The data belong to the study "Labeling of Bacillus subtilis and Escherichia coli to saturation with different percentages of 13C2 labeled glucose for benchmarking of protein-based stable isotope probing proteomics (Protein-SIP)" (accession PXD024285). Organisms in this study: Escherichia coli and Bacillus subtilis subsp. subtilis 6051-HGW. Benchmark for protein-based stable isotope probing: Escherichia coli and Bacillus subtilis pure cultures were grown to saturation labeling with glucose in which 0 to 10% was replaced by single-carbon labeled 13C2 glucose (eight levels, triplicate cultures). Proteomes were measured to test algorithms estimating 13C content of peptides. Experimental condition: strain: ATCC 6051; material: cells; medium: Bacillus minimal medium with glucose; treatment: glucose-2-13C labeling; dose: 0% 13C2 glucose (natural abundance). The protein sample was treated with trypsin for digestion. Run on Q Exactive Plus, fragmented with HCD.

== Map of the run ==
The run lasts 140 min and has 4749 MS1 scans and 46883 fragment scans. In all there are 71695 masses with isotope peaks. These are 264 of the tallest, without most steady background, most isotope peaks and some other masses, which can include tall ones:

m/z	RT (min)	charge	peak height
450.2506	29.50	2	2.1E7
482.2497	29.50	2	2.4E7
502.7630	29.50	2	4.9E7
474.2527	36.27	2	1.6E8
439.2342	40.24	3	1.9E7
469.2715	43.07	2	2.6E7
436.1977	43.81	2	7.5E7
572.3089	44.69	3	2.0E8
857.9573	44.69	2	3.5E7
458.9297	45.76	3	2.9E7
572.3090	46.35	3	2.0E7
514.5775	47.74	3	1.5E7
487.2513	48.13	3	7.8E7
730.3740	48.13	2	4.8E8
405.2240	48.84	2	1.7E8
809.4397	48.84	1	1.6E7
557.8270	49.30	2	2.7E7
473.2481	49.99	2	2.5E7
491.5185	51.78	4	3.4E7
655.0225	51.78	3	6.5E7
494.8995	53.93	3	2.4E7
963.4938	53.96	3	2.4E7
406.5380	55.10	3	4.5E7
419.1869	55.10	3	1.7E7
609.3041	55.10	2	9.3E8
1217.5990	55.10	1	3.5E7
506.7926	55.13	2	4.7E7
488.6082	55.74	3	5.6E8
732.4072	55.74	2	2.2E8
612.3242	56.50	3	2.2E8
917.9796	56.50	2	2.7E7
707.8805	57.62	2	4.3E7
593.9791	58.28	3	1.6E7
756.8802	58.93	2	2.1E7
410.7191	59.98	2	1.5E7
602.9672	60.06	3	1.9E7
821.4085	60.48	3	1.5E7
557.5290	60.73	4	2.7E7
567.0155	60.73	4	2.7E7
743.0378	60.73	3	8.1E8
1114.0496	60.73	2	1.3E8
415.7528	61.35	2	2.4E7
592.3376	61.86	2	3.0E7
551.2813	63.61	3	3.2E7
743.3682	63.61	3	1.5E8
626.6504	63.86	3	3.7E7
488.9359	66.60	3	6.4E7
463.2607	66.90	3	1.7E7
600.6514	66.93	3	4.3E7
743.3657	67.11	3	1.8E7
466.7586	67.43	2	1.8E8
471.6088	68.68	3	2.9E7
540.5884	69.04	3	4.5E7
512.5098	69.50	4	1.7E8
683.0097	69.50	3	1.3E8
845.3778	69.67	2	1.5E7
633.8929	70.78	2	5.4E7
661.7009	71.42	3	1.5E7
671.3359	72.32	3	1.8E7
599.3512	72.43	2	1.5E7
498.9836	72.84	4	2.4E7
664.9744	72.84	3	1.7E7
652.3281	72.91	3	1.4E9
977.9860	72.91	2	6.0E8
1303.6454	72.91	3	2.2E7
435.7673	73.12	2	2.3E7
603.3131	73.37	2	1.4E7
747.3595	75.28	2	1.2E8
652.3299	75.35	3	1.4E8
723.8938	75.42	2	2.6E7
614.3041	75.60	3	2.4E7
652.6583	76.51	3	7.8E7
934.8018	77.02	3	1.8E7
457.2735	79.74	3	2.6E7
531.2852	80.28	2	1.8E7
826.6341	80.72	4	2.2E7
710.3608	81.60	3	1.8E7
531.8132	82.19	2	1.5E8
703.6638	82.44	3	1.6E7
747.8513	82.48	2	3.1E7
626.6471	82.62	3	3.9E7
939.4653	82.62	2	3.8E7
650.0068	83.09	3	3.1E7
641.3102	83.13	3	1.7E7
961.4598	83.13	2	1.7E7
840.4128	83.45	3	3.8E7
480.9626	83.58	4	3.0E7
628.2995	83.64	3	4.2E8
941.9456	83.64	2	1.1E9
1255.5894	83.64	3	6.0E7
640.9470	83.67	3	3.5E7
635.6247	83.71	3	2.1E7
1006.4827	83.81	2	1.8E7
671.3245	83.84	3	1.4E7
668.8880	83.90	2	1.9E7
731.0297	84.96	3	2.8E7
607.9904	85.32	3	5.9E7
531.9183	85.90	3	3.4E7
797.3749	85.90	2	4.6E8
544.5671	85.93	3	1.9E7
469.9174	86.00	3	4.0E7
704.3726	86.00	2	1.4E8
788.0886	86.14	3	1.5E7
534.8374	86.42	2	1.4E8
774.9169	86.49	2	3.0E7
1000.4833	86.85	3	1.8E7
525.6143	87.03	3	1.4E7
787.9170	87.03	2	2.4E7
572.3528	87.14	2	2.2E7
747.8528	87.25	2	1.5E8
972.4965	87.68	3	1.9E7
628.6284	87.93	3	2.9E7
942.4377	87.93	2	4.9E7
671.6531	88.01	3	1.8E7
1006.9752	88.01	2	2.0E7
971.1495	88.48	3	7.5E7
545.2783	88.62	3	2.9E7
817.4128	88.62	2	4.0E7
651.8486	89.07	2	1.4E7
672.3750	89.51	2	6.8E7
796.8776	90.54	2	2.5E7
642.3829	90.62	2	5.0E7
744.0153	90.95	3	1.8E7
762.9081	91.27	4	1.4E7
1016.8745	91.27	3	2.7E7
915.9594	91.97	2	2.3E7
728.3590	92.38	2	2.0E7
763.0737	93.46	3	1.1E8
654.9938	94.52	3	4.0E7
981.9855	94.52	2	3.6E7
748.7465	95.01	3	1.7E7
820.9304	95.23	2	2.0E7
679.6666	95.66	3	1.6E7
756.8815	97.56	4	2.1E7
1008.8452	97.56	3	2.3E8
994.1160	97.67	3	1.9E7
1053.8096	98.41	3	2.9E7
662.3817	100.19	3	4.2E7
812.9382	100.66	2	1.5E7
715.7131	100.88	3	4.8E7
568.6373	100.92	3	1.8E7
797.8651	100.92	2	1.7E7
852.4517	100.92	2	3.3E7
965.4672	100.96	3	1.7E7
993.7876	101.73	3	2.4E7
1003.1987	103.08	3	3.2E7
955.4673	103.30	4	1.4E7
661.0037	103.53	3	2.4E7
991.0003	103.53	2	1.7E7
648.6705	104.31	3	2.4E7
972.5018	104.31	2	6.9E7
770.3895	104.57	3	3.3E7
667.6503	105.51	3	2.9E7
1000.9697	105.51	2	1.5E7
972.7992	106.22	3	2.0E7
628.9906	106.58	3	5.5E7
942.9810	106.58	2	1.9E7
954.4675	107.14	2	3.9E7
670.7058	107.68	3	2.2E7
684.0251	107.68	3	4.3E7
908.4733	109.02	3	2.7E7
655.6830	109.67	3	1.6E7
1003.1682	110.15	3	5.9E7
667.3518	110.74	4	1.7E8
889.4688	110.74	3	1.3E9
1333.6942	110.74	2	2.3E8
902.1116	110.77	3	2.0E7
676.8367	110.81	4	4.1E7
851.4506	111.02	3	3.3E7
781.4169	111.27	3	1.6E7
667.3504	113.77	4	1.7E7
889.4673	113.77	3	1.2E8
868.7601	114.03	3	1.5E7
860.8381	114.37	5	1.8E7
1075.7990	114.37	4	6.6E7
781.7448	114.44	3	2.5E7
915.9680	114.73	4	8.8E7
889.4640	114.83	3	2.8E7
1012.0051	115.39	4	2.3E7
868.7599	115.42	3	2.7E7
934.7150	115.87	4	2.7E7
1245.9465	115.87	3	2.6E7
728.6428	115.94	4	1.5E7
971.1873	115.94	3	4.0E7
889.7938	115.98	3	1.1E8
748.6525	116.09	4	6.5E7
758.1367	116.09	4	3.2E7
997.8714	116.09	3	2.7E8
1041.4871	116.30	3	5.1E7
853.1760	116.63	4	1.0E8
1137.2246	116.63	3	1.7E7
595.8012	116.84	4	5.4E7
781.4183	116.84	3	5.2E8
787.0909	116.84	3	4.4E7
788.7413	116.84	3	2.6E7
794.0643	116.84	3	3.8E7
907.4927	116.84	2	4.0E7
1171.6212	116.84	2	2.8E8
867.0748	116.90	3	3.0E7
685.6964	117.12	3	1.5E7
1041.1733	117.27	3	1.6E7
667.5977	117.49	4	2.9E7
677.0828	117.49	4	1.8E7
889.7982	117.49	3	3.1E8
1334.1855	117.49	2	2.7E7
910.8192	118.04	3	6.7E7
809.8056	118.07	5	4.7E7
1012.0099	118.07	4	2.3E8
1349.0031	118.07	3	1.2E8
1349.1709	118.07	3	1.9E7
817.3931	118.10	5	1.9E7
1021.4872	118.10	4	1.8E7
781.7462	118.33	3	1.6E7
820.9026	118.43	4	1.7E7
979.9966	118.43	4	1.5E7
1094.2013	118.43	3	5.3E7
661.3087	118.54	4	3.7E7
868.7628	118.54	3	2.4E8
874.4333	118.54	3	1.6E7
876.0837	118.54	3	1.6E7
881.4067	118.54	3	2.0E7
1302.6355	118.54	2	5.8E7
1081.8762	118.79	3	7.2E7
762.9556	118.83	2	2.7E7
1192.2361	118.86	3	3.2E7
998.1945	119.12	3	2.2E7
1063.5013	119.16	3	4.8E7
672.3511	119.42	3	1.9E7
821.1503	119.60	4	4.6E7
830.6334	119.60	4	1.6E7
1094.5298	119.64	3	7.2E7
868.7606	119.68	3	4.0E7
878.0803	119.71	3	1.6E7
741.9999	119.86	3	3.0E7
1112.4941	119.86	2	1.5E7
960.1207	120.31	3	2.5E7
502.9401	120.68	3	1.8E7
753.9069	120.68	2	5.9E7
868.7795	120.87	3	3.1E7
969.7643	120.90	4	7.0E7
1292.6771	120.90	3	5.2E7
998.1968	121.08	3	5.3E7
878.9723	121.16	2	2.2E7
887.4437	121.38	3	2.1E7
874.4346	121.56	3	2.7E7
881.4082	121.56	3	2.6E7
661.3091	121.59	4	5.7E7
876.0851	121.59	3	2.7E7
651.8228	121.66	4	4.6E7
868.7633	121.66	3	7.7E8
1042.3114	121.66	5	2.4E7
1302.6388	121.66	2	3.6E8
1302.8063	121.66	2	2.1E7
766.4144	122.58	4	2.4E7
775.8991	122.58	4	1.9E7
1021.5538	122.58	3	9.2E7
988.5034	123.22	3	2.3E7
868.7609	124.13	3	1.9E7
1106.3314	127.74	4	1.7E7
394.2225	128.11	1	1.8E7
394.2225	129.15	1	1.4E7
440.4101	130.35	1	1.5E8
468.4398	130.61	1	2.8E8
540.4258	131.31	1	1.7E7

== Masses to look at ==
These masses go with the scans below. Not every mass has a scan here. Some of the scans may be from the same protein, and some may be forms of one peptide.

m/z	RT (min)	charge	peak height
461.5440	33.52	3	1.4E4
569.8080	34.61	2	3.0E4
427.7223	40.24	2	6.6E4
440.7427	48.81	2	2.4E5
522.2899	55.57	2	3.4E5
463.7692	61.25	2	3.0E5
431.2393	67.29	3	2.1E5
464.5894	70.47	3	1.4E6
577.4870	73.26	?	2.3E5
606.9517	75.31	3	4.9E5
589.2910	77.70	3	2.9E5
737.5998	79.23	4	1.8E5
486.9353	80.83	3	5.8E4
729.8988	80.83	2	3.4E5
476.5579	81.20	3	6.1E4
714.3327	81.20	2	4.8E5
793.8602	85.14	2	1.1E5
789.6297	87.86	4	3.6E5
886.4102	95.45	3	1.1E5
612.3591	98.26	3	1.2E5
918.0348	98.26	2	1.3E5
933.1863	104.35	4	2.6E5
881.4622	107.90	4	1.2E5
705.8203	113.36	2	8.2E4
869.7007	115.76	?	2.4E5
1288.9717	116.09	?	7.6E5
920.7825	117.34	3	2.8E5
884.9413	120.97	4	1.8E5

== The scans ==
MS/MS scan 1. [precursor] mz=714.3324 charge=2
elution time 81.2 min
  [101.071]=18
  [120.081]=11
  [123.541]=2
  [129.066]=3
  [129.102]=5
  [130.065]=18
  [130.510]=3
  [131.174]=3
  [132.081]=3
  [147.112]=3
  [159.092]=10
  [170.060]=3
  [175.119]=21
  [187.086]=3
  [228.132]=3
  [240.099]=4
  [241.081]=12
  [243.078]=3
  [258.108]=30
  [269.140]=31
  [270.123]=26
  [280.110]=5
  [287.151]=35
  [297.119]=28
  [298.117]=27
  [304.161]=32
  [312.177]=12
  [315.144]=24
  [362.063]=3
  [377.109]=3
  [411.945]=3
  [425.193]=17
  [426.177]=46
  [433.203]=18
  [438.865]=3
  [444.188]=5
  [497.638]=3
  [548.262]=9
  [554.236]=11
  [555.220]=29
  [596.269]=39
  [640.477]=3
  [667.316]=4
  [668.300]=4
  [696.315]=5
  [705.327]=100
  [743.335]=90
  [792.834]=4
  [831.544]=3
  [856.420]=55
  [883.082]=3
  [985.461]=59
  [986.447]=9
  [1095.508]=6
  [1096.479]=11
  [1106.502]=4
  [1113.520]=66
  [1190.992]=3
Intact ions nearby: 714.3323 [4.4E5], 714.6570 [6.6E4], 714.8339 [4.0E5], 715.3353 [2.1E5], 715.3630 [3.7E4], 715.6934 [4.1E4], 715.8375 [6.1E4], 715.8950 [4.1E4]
Fragment assignments: [(175.119, "y1 +R"), (304.161, "y2 +E"), (433.203, "y3 +E"), (596.269, "y4 +Y"), (743.335, "y5 +F"), (856.420, "y6 +I"), (985.461, "y7 +E"), (1113.520, "y8 +Q"), (315.144, "b2 +QW"), (1095.508, "y8-H2O"), (548.262, "y8-H2O^2+"), (298.117, "b2-NH3"), (425.193, "b3-H2O"), (426.177, "b3-NH3"), (554.236, "b4-H2O"), (555.220, "b4-NH3"), (667.316, "b5-H2O"), (668.300, "b5-NH3"), (1106.502, "b8-H2O"), (101.071, "a1"), (287.151, "a2"), (705.327, "precursor-H2O^2+"), (240.099, "int(QE-H2O)"), (258.108, "int(QE)"), (444.188, "int(WQE)"), (120.081, "immonium F"), (159.092, "immonium W")]
Shortlist:
- QWQEIFYEER - very high
Source protein: Acetolactate synthase large subunit (ilvB, P37251)

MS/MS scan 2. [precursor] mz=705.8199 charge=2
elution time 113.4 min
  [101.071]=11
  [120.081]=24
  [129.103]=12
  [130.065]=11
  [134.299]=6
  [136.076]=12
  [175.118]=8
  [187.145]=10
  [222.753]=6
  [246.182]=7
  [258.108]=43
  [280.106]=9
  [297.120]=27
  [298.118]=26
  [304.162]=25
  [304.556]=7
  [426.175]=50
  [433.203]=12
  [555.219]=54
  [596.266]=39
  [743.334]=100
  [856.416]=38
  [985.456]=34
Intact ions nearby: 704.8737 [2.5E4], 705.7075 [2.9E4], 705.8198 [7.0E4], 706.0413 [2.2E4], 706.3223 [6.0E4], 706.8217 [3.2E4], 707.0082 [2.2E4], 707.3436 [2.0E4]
Compared with scan 1, the neutral mass is about 17.03 Da lighter. Shared peaks include scan 1's y1, y2, y3, y4, y5, y6 and y7. Moved by the same mass: scan 1's b2 to 298.118.
Fragment assignments: [(175.118, "y1 +R"), (304.162, "y2 +E"), (433.203, "y3 +E"), (596.266, "y4 +Y"), (743.334, "y5 +F"), (856.416, "y6 +I"), (985.456, "y7 +E"), (298.118, "b2 +(pyro)-QW"), (426.175, "b3 +Q"), (555.219, "b4 +E"), (280.106, "b2-H2O"), (258.108, "int(QE)"), (101.071, "immonium Q"), (120.081, "immonium F"), (136.076, "immonium Y")]
Shortlist:
- (pyro)-QWQEIFYEER - very high
Source protein: Acetolactate synthase large subunit (ilvB, P37251)

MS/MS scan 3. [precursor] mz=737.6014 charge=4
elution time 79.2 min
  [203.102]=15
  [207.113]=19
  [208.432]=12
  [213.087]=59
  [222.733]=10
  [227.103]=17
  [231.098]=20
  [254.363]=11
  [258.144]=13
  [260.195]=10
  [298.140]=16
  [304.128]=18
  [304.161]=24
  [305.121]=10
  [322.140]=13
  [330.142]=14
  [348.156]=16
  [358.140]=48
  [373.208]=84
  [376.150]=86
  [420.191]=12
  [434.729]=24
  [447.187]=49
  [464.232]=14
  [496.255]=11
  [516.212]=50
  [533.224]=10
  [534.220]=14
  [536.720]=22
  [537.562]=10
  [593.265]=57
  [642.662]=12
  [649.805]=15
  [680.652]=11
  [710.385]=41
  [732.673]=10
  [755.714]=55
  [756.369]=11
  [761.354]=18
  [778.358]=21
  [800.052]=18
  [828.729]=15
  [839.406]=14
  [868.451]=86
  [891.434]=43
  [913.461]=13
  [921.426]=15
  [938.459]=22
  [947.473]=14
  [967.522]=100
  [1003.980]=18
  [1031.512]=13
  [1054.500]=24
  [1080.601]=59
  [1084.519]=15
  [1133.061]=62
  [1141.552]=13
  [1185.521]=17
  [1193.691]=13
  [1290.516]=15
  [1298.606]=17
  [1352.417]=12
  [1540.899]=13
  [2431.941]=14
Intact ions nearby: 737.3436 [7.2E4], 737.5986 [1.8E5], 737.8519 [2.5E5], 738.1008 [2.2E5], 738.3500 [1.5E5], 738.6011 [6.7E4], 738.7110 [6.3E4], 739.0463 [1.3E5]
Fragment assignments: [(373.208, "y3 +PEK"), (710.385, "y6 +HSL"), (868.451, "y8 +SA"), (434.729, "y8^2+"), (967.522, "y9 +V"), (1080.601, "y10 +I"), (1193.691, "y11 +L"), (1133.061, "y20^2+"), (755.714, "y20^3+"), (231.098, "b2 +ET"), (258.144, "y2-H2O"), (213.087, "b2-H2O"), (376.150, "b3-H2O"), (447.187, "b4-H2O"), (534.220, "b5-H2O"), (203.102, "a2"), (227.103, "int(PE)"), (304.128, "int(YAS-H2O)"), (322.140, "int(YAS)"), (358.140, "int(MPE)")]
Shortlist:
- ETYASMPEDERENAMLIVSAHSLPEK - high
Source protein: Coproporphyrin III ferrochelatase (cpfC, P32396)

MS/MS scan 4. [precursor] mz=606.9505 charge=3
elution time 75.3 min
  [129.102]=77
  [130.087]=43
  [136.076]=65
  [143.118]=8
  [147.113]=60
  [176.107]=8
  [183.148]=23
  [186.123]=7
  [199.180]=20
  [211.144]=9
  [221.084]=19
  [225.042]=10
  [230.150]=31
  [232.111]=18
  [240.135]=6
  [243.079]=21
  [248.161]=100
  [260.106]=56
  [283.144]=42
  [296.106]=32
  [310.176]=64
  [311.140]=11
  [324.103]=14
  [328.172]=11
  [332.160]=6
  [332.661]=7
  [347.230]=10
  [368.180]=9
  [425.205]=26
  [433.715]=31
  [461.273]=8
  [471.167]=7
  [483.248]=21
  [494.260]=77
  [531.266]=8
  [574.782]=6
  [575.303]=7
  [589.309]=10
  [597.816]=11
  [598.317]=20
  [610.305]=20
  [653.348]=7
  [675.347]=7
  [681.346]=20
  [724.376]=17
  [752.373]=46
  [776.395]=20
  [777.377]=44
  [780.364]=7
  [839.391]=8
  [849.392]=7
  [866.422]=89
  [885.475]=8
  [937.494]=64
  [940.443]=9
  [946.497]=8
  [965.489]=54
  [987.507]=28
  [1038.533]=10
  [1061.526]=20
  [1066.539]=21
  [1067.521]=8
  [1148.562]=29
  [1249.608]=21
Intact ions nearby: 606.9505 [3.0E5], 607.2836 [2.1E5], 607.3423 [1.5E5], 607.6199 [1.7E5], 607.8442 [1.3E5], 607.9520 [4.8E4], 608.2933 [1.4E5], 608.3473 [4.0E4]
Fragment assignments: [(147.113, "y1 +K"), (310.176, "y2 +Y"), (425.205, "y3 +D"), (675.347, "y5 +HI"), (776.395, "y6 +T"), (946.497, "y8 +GI"), (1061.526, "y9 +N(deam)"), (531.266, "y9^2+"), (1148.562, "y10 +S"), (574.782, "y10^2+"), (1249.608, "y11 +T"), (260.106, "b2 +VC(cam)"), (129.102, "y1-H2O"), (130.087, "y1-NH3"), (232.111, "a2"), (471.167, "int(C(cam)YF)"), (136.076, "immonium Y")]
Shortlist:
- VC(cam)YFTSN(deam)GITHIDYK - very high
Source protein: Small ribosomal subunit protein bS18 (rpsR, P21475)

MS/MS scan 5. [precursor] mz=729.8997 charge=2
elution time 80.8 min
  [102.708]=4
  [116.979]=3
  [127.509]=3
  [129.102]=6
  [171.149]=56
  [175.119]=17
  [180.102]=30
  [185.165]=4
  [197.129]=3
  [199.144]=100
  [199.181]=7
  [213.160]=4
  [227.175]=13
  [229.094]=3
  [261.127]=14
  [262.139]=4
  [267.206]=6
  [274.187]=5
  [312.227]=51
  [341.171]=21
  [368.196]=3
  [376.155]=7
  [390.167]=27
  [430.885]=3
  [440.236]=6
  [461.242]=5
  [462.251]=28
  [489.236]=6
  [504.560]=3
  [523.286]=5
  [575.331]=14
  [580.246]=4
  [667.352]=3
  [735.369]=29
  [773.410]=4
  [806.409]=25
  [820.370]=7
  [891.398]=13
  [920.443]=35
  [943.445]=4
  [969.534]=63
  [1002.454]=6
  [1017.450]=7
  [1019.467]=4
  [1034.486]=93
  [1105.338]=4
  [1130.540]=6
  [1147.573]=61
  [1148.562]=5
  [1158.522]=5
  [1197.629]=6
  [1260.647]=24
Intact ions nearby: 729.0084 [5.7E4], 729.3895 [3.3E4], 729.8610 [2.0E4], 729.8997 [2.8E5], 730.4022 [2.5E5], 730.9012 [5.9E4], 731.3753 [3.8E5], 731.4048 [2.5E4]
Fragment assignments: [(175.119, "y1 +R"), (274.187, "y2 +V"), (462.251, "y4 +GM"), (575.331, "y5 +L"), (735.369, "y6 +C(cam)"), (806.409, "y7 +A"), (920.443, "y8 +N"), (1034.486, "y9 +N"), (1147.573, "y10 +L"), (1260.647, "y11 +I"), (199.144, "b2 +VV"), (312.227, "b3 +I"), (1017.450, "y9-NH3"), (1130.540, "y10-NH3"), (171.149, "a2"), (185.165, "int(VI-CO)"), (199.181, "int(IL-CO)"), (213.160, "int(VI)"), (227.175, "int(IL)"), (229.094, "int(NN)")]
Shortlist:
- VVILNNAC(cam)LGMVR - very high
Source protein: Acetolactate synthase large subunit (ilvB, P37251)

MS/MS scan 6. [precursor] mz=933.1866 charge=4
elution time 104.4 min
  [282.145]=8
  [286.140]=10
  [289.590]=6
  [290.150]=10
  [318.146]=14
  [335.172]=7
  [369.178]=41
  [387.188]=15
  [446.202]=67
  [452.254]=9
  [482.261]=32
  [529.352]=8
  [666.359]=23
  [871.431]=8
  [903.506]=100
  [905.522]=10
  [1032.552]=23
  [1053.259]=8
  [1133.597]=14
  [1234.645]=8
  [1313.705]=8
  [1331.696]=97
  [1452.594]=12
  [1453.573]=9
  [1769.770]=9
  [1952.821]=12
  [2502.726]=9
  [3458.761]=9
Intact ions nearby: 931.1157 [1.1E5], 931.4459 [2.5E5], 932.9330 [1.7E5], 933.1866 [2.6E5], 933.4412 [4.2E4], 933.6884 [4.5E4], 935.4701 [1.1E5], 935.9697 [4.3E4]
Fragment assignments: [(529.352, "y4"), (903.506, "y7 +PNY"), (452.254, "y7^2+"), (1032.552, "y8 +E"), (1133.597, "y9 +T"), (1234.645, "y10 +T"), (1331.696, "y11 +P"), (666.359, "y11^2+"), (286.140, "b3 +DVA"), (387.188, "b4 +T"), (369.178, "b4-H2O"), (482.261, "b5-H2O"), (318.146, "int(PGY)"), (446.202, "int(PGYQ)")]
Shortlist:
- DVATIEGEFSYDHEMNLPGYQPTTEPNYLQIR picked at isotope +2 - moderate
- DVATIEGEFSYDHEMN(deam)LPGYQPTTEPNYLQIR picked at isotope +1 - very low
Deamidation and a 13C precursor both add about 1 Da.
Source protein: Acetolactate synthase large subunit (ilvB, P37251)

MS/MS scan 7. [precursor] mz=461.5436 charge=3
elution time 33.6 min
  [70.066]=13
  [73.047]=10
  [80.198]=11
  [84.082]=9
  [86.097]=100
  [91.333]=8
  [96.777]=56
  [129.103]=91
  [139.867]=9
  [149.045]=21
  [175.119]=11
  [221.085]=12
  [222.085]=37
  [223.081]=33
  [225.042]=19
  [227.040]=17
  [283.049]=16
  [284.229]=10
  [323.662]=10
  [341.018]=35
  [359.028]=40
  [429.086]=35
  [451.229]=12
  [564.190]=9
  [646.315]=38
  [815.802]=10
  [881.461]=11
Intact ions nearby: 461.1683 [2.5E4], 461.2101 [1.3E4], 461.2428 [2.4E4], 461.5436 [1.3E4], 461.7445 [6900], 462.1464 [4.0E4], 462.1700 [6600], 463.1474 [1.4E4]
Fragment assignments: [(175.119, "y1 +R"), (646.315, "b6"), (323.662, "b6^2+"), (70.066, "immonium P"), (84.082, "immonium K-NH3")]
Shortlist:
- KGFPESYDM(ox)HR - low
Source protein: Pantothenate kinase (coaA, P0A6I5, Escherichia coli), if the peptide is right

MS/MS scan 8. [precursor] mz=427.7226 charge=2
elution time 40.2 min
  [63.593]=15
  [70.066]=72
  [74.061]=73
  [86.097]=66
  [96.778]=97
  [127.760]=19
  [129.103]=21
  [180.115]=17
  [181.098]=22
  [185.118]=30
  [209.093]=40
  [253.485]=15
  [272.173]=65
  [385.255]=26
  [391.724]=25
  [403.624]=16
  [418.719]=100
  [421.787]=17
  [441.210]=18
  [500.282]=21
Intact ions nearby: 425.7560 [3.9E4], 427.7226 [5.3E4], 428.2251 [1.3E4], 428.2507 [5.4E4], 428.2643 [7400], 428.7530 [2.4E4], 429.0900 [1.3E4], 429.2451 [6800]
Fragment assignments: [(272.173, "y2 +PR"), (385.255, "y3 +L"), (500.282, "y4 +D"), (209.093, "b2-NH3"), (418.719, "precursor-H2O^2+"), (70.066, "immonium P"), (86.097, "immonium L/I")]
Shortlist:
- QPEDLPR - moderate
Source protein: Acetolactate synthase large subunit (ilvB, P37251), if the peptide is right

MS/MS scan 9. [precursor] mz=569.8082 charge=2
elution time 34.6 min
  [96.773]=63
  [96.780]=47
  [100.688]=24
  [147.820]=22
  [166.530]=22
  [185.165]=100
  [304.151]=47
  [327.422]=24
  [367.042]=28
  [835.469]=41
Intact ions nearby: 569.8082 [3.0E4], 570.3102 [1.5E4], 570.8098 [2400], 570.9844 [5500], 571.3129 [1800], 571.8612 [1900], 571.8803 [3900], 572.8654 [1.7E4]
Fragment assignments: [(304.151, "y3 +PTS"), (835.469, "b7"), (185.165, "a2")]
Shortlist:
- VLVKHEEPTS - low
Source protein: Uncharacterized protein YyzM (yyzM, C0H3V8), if the peptide is right

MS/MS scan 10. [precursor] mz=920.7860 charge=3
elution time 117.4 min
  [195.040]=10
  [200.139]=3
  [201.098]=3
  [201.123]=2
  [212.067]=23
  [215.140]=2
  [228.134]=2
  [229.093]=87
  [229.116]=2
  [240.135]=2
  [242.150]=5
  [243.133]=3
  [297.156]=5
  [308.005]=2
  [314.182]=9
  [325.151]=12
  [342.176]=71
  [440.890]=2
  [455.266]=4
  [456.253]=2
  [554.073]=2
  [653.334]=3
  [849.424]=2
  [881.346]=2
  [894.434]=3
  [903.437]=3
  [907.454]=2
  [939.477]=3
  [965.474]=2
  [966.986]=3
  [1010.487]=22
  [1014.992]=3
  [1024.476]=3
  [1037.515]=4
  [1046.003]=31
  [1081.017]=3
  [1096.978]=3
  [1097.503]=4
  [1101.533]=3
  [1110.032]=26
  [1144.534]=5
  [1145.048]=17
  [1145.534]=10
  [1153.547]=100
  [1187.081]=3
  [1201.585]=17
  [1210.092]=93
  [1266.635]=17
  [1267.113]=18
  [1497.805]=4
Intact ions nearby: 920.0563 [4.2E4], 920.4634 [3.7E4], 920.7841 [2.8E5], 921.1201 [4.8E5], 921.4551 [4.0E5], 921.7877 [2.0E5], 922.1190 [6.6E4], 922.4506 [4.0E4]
Fragment assignments: [(1153.547, "y21^2+"), (1210.092, "y22^2+ +I"), (1267.113, "y23^2+ +N"), (228.134, "b2 +QV"), (342.176, "b3 +N"), (455.266, "b4 +I"), (1144.534, "y21-H2O^2+"), (1145.048, "y21-NH3^2+"), (1201.585, "y22-NH3^2+"), (325.151, "b3-NH3"), (200.139, "a2"), (314.182, "a3")]
Shortlist:
- QVNIVK(cam)NATGC(cam)SAEQAEAALIAC(cam)ER - very low
Source protein: N-acetylmuramic acid 6-phosphate etherase (murQ, P76535, Escherichia coli), if the peptide is right

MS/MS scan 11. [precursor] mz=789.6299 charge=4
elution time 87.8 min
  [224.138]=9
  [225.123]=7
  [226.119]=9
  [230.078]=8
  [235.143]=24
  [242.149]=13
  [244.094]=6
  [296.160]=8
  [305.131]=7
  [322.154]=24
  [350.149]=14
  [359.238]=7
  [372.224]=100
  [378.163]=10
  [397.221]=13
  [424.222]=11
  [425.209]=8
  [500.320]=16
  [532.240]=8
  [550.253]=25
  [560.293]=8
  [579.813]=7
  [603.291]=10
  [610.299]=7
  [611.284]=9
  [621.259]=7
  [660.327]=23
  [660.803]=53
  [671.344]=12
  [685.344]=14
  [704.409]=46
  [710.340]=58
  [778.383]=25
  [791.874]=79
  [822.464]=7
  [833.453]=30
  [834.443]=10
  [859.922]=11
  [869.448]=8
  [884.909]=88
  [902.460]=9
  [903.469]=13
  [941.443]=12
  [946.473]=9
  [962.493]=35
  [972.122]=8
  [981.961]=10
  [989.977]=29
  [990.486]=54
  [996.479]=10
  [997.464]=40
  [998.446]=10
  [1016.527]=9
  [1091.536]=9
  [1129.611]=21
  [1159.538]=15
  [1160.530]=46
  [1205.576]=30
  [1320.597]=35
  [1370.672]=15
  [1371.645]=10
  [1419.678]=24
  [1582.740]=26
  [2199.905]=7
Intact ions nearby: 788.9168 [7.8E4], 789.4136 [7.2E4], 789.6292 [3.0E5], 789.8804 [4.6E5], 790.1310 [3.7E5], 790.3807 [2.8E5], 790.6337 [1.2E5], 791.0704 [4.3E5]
Fragment assignments: [(372.224, "y3 +PQK"), (500.320, "y4 +K"), (704.409, "y6 +GF"), (833.453, "y7 +E"), (962.493, "y8 +E"), (1091.536, "y9 +E"), (1205.576, "y10 +N"), (603.291, "y10^2+"), (1320.597, "y11 +D"), (660.803, "y11^2+"), (1419.678, "y12 +V"), (710.340, "y12^2+"), (1582.740, "y13 +Y"), (791.874, "y13^2+"), (884.909, "y14^2+ +W"), (941.443, "y15^2+ +L"), (989.977, "y16^2+ +P"), (660.327, "y16^3+"), (972.122, "y23^3+"), (242.149, "b2 +QL"), (224.138, "b2-H2O"), (225.123, "b2-NH3"), (296.160, "b3-NH3"), (424.222, "b4-H2O"), (425.209, "b4-NH3"), (610.299, "b5-H2O"), (611.284, "b5-NH3"), (996.479, "b8-H2O"), (997.464, "b8-NH3"), (1159.538, "b9-H2O"), (1160.530, "b9-NH3"), (1370.672, "b11-NH3"), (685.344, "b11-H2O^2+"), (778.383, "b12-H2O^2+"), (859.922, "b13-H2O^2+"), (226.119, "int(PQ)"), (230.078, "int(DN)"), (244.094, "int(NE)"), (322.154, "int(WY-CO)"), (350.149, "int(WY)"), (378.163, "int(YVD)"), (397.221, "int(PLW)"), (550.253, "int(KEEY)"), (990.486, "y16^2+ iso1")]
Shortlist:
- QLAEWKEEYPLWYVDNEEEGFKPQK - very high
Source protein: Acetolactate synthase large subunit (ilvB, P37251)

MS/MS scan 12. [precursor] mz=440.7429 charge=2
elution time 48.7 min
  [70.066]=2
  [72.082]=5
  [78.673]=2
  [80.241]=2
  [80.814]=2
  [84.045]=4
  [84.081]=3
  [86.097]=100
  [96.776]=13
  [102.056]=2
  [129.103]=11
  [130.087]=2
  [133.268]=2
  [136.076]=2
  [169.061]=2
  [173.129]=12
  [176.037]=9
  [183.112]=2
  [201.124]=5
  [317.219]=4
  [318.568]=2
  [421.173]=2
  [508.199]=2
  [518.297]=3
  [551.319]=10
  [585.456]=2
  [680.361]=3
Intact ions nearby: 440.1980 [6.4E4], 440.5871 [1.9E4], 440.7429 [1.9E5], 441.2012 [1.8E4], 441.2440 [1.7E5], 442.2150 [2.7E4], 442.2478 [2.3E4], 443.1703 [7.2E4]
Fragment assignments: [(317.219, "y3 +GIK"), (551.319, "y5 +AY"), (680.361, "y6 +E"), (201.124, "b2 +LS"), (129.103, "y1-H2O"), (130.087, "y1-NH3"), (183.112, "b2-H2O"), (173.129, "a2"), (421.173, "int(EAYG)"), (84.045, "immonium E-H2O"), (84.081, "immonium K-NH3"), (86.097, "immonium L/I"), (102.056, "immonium E"), (136.076, "immonium Y")]
Shortlist:
- LSEAYGIK - high
Source protein: Acetolactate synthase large subunit (ilvB, P37251)

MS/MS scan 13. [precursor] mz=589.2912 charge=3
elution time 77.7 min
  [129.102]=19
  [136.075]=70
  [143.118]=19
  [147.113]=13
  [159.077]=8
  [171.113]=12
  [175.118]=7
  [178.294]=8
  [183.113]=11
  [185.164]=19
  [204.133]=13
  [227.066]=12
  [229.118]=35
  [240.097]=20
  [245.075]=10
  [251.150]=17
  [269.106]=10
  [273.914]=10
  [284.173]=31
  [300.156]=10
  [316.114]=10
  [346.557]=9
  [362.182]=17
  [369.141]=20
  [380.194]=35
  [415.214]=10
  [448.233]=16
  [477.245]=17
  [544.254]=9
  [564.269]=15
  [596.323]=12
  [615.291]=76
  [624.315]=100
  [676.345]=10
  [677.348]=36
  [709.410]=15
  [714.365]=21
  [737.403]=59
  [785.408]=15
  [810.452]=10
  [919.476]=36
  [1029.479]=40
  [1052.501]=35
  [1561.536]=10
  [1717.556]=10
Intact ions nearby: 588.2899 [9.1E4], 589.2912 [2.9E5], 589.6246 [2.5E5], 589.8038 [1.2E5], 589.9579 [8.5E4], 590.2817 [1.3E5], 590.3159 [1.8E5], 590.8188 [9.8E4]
Fragment assignments: [(147.113, "y1 +K"), (284.173, "y2 +H"), (415.214, "y3 +M"), (544.254, "y4 +E"), (615.291, "y5 +A"), (714.365, "y6 +V"), (785.408, "y7 +A"), (1029.479, "y9 +ED"), (251.150, "b2 +HI"), (380.194, "b3 +E"), (477.245, "b4 +P"), (624.315, "b5 +F"), (737.403, "b6 +I"), (1052.501, "b9 +EDA"), (129.102, "y1-H2O"), (362.182, "b3-H2O"), (596.323, "a5"), (143.118, "int(AV-CO)"), (171.113, "int(AV)"), (227.066, "int(ED-H2O)"), (245.075, "int(ED)"), (269.106, "int(MH)"), (300.156, "int(VAE)"), (316.114, "int(EDA)")]
Shortlist:
- HIEPFIEDAVAEMHK - very high
Source protein: Coproporphyrin III ferrochelatase (cpfC, P32396)

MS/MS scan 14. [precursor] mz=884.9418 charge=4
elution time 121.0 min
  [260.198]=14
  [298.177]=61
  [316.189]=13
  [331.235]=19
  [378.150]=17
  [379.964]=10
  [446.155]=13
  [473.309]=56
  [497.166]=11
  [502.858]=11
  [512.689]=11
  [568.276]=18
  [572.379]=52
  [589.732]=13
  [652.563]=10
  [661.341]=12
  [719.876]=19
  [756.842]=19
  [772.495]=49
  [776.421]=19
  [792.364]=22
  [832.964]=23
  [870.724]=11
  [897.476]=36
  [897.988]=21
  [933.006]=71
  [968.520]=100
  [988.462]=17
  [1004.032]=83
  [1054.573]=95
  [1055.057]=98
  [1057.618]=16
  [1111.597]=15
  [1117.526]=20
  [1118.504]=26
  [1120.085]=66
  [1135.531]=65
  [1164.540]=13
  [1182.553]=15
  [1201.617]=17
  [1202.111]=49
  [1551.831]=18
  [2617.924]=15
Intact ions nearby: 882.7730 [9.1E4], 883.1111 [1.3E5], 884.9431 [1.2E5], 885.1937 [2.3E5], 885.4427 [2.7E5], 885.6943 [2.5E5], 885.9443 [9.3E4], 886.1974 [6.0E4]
Fragment assignments: none
Shortlist: none found

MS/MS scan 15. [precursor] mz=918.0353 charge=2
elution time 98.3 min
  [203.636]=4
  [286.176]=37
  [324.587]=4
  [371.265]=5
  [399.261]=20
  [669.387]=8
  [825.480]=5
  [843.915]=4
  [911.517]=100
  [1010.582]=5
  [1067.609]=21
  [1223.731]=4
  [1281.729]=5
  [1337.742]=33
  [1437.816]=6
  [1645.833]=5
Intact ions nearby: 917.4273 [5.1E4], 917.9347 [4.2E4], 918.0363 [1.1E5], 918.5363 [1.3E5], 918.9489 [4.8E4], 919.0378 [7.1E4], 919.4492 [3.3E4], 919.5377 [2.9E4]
Fragment assignments: [(911.517, "y8"), (1010.582, "y9 +V"), (1067.609, "y10 +G"), (1337.742, "y14"), (286.176, "b3 +TAL"), (399.261, "b4 +L"), (669.387, "b8"), (825.480, "b10 +VG"), (371.265, "a4")]
Shortlist:
- TALLVGGGVGVPPLQELSK - high
Source protein: Dihydroorotate dehydrogenase B (NAD(+)), electron transfer subunit (pyrK, P25983)

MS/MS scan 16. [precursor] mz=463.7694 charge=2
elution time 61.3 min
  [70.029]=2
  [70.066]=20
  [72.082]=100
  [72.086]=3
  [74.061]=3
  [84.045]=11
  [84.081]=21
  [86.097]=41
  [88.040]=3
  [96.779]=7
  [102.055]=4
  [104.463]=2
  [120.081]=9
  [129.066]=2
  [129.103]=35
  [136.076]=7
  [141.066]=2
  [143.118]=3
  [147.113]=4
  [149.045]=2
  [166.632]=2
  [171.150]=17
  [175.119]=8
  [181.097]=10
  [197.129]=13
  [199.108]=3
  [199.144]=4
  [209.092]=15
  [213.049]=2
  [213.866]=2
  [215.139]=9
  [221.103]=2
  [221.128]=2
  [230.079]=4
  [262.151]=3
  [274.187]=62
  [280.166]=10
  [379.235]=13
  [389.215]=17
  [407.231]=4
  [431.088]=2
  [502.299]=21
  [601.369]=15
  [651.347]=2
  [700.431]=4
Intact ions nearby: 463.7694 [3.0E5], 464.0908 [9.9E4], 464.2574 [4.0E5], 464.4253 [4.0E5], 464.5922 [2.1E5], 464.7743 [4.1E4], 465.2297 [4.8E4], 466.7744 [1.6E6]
Fragment assignments: [(175.119, "y1 +R"), (274.187, "y2 +V"), (389.215, "y3 +D"), (502.299, "y4 +I"), (601.369, "y5 +V"), (700.431, "y6 +V"), (209.092, "b2-H2O"), (407.231, "b4-H2O"), (102.055, "a1"), (199.108, "a2"), (171.150, "int(VV-CO)"), (197.129, "int(PV)"), (199.144, "int(VV)"), (70.066, "immonium P"), (72.082, "immonium V"), (84.045, "immonium E-H2O"), (86.097, "immonium L/I"), (88.040, "immonium D")]
Shortlist:
- EPVVIDVR - very high
Source protein: Acetolactate synthase large subunit (ilvB, P37251)

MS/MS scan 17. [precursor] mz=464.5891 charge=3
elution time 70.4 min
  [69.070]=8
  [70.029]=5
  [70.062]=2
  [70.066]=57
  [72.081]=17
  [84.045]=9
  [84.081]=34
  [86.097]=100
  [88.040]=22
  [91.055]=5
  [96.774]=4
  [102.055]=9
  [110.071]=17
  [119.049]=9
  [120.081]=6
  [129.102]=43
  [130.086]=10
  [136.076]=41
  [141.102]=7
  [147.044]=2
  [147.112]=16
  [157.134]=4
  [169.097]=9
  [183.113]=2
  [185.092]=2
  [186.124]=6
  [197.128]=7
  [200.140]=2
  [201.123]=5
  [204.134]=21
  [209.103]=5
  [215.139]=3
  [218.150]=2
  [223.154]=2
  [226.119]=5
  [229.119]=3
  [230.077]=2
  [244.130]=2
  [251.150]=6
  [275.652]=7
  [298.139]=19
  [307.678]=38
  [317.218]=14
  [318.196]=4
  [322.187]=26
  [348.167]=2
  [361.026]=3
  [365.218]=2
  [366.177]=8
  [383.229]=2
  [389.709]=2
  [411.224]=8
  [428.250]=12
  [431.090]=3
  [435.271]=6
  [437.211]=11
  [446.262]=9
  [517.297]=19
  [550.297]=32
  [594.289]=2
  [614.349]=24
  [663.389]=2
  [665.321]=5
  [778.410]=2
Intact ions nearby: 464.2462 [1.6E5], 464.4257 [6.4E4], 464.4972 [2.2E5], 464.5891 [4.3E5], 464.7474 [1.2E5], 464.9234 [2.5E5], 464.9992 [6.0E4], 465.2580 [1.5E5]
Fragment assignments: [(147.112, "y1 +K"), (204.134, "y2 +G"), (317.218, "y3 +I"), (446.262, "y4 +E"), (517.297, "y5 +A"), (614.349, "y6 +P"), (307.678, "y6^2+"), (322.187, "b3 +IAH"), (435.271, "b4 +I"), (550.297, "b5 +D"), (275.652, "b5^2+"), (778.410, "b7 +ID"), (389.709, "b7^2+"), (129.102, "y1-H2O"), (130.086, "y1-NH3"), (186.124, "y2-H2O"), (428.250, "y4-H2O"), (157.134, "a2"), (141.102, "int(PA-CO)"), (169.097, "int(PA)"), (201.123, "int(ID-CO)"), (209.103, "int(AH)"), (223.154, "int(HI-CO)"), (229.119, "int(ID)"), (251.150, "int(HI)"), (298.139, "int(PAE)"), (366.177, "int(HID)"), (411.224, "int(PAEI)"), (437.211, "int(AHID)"), (70.066, "immonium P"), (84.045, "immonium E-H2O"), (84.081, "immonium K-NH3"), (86.097, "immonium L/I"), (88.040, "immonium D"), (102.055, "immonium E"), (110.071, "immonium H")]
Shortlist:
- IAHIDIDPAEIGK - very high
Source protein: Acetolactate synthase large subunit (ilvB, P37251)

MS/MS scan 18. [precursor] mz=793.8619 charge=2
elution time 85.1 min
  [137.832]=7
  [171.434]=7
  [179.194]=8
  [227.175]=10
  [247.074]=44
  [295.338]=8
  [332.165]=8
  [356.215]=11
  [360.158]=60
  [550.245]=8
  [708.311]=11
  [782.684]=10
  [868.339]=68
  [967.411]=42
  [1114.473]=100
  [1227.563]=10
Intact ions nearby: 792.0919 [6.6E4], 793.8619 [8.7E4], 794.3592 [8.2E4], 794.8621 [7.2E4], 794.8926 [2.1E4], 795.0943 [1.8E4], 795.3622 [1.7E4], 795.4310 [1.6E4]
Fragment assignments: [(550.245, "y4"), (708.311, "y6 +TG"), (868.339, "y7 +C(cam)"), (967.411, "y8 +V"), (1114.473, "y9 +F"), (1227.563, "y10 +I"), (247.074, "b2 +MD"), (360.158, "b3 +I"), (332.165, "a3"), (227.175, "int(II)")]
Shortlist:
- MDIIFVC(cam)TGNTC(cam)R - very high
Source protein: Protein-arginine-phosphatase (ywlE, P39155)

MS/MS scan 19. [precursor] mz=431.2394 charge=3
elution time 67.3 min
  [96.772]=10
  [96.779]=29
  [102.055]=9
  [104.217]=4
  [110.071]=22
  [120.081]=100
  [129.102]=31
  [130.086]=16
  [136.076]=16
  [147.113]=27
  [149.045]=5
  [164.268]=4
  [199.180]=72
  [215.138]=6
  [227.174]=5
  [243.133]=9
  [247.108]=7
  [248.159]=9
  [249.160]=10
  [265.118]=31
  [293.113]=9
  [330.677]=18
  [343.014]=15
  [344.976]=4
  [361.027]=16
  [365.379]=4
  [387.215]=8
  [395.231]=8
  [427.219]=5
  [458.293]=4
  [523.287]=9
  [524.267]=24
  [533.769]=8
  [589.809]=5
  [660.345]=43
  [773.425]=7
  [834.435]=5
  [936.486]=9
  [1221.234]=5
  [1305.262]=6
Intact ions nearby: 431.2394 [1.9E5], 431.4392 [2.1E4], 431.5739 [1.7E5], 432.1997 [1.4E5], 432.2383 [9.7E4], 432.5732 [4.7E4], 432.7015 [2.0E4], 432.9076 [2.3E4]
Fragment assignments: [(147.113, "y1 +K"), (248.159, "y2 +T"), (395.231, "y3 +F"), (523.287, "y4 +Q"), (660.345, "y5 +H"), (330.677, "y5^2+"), (773.425, "y6 +I"), (387.215, "y6^2+"), (936.486, "y7 +Y"), (589.809, "y9^2+ +IE"), (227.174, "b2 +LI"), (129.102, "y1-H2O"), (130.086, "y1-NH3"), (524.267, "y8-H2O^2+"), (199.180, "a2"), (215.138, "int(IE-CO)"), (243.133, "int(IE)"), (265.118, "int(EY-CO)"), (293.113, "int(EY)"), (102.055, "immonium E"), (110.071, "immonium H"), (120.081, "immonium F"), (136.076, "immonium Y")]
Shortlist:
- LIEYIHQFTK - very high
Source protein: Acetolactate synthase large subunit (ilvB, P37251)

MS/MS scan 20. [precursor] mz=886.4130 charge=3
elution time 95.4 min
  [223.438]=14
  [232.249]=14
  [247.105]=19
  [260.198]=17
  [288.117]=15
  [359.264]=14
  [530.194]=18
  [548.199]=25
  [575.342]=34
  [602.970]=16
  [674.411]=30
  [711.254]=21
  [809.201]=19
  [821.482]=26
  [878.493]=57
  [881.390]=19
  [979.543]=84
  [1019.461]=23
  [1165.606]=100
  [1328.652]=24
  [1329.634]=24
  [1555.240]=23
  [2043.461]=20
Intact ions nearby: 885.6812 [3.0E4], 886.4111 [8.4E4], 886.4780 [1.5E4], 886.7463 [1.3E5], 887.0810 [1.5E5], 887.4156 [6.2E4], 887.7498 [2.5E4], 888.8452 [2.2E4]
Fragment assignments: [(260.198, "y2 +IK"), (359.264, "y3 +V"), (575.342, "y5 +TD"), (674.411, "y6 +V"), (821.482, "y7 +F"), (878.493, "y8 +G"), (979.543, "y9 +T"), (1165.606, "y11 +GE"), (1328.652, "y12 +Y"), (548.199, "b5-NH3"), (711.254, "b6-NH3"), (288.117, "int(TAD)")]
Shortlist:
- QYGDTYVATADGSYGETGFVTDVIK - high
Source protein: Dihydroorotate dehydrogenase B (NAD(+)), electron transfer subunit (pyrK, P25983)

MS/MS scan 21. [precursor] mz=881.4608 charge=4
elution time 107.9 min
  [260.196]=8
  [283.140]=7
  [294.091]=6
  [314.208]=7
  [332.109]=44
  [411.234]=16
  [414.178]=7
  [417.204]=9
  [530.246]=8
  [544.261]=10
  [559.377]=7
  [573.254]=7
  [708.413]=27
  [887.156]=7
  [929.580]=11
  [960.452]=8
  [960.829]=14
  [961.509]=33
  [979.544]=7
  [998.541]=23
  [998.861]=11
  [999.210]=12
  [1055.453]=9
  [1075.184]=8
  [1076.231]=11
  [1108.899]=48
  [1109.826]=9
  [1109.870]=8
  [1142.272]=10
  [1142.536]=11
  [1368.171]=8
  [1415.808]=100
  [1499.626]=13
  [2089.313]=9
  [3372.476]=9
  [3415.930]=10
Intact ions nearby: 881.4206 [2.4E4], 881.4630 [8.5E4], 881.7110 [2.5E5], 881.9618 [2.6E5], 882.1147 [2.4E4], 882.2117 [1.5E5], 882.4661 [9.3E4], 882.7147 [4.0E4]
Fragment assignments: [(260.196, "y2 +LK"), (559.377, "y5 +TVV"), (929.580, "y9"), (1415.808, "y13"), (708.413, "y13^2+"), (960.829, "y26^3+"), (998.541, "y27^3+ +I"), (1108.899, "y30^3+ +TDD"), (530.246, "b5"), (283.140, "int(PNA)"), (332.109, "int(TDD)"), (411.234, "int(PNAK)"), (414.178, "int(MPNA)")]
Shortlist:
- VVTDDIGASYYRPEMPNAKPEFIDALATVVLK - low
Source protein: Coproporphyrin III ferrochelatase (cpfC, P32396), if the peptide is right

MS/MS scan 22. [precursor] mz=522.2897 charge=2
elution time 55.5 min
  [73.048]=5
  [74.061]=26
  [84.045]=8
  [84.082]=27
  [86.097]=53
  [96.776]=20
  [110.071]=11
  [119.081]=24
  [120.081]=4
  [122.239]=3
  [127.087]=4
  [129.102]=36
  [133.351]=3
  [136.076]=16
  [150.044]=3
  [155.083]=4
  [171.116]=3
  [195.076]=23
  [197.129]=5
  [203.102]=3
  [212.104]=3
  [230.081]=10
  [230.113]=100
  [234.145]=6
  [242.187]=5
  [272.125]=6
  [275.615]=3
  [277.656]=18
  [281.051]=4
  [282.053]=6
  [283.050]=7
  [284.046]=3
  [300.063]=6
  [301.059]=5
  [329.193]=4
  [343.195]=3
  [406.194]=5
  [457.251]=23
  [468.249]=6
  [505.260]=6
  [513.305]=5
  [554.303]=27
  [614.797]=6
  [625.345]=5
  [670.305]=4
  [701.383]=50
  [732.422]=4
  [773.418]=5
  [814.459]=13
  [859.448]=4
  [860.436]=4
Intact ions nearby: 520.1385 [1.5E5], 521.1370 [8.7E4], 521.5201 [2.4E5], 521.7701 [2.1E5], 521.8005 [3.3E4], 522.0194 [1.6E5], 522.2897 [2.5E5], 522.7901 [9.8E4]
Fragment assignments: [(234.145, "y2 +SK"), (406.194, "y4 +GD"), (505.260, "y5 +V"), (701.383, "y7 +PV"), (814.459, "y8 +I"), (230.113, "b2 +TQ"), (343.195, "b3 +I"), (129.102, "y1-H2O"), (212.104, "b2-H2O"), (74.061, "a1"), (197.129, "int(PV)"), (272.125, "int(VGD)"), (84.045, "immonium Q-NH3"), (84.082, "immonium K-NH3"), (86.097, "immonium L/I")]
Shortlist:
- TQIPVVGDSK - very high
Source protein: Acetolactate synthase large subunit (ilvB, P37251)
Probably co-isolated: LKDGVLTESGSHSFAPGAGPR, charge 4, m/z 521.52; its peaks: b2 242.187, y3 329.193, y5 457.251, b5 513.305, y6 554.303, y7 625.345

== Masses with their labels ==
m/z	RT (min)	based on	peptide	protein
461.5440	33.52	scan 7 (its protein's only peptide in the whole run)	KGFPESYDM(ox)HR (uncertain)	coaA, if the peptide is right (rests on one peptide)
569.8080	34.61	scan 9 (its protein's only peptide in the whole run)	VLVKHEEPTS (uncertain)	yyzM, if the peptide is right (rests on one peptide)
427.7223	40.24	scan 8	QPEDLPR (uncertain)	ilvB, if the peptide is right
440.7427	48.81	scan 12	LSEAYGIK	ilvB
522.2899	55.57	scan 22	TQIPVVGDSK	ilvB
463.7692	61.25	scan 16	EPVVIDVR	ilvB
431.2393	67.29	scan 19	LIEYIHQFTK	ilvB
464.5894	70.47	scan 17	IAHIDIDPAEIGK	ilvB
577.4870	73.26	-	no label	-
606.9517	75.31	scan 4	VC(cam)YFTSN(deam)GITHIDYK	rpsR
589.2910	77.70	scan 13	HIEPFIEDAVAEMHK	cpfC
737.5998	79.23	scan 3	ETYASMPEDERENAMLIVSAHSLPEK	cpfC
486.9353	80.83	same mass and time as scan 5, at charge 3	VVILNNAC(cam)LGMVR	ilvB
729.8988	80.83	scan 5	VVILNNAC(cam)LGMVR	ilvB
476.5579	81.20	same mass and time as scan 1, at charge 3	QWQEIFYEER	ilvB
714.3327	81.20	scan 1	QWQEIFYEER	ilvB
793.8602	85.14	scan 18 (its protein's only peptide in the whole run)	MDIIFVC(cam)TGNTC(cam)R	ywlE (rests on one peptide)
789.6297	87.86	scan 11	QLAEWKEEYPLWYVDNEEEGFKPQK	ilvB
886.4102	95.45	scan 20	QYGDTYVATADGSYGETGFVTDVIK	pyrK
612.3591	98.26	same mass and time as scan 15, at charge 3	TALLVGGGVGVPPLQELSK	pyrK
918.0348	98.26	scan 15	TALLVGGGVGVPPLQELSK	pyrK
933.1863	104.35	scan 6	DVATIEGEFSYDHEMNLPGYQPTTEPNYLQIR picked at isotope +2 (uncertain)	ilvB
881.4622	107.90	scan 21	VVTDDIGASYYRPEMPNAKPEFIDALATVVLK (uncertain)	cpfC, if the peptide is right
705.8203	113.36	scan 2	(pyro)-QWQEIFYEER	ilvB
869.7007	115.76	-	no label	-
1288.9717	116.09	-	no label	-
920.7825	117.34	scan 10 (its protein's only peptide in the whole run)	QVNIVK(cam)NATGC(cam)SAEQAEAALIAC(cam)ER (only a guess)	murQ, if the peptide is right (rests on one peptide)
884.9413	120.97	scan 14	no label	-

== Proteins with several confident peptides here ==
- Scans 1, 2, 5, 6, 11, 12, 16, 17, 19 and 22: 9 peptides of Acetolactate synthase large subunit (ilvB, P37251). These scans cover residues 177-208, 311-323, 327-336, 358-392, 476-498, 513-520 and 542-549 of its 574 residues. Scan 8 may belong here too.
- Scans 3 and 13: 2 peptides of Coproporphyrin III ferrochelatase (cpfC, P32396). These scans cover residues 88-102 and 163-188 of its 310 residues. Scan 21 may belong here too.
- Scans 15 and 20: 2 peptides of Dihydroorotate dehydrogenase B (NAD(+)), electron transfer subunit (pyrK, P25983). These scans cover residues 109-127 and 156-180 of its 256 residues.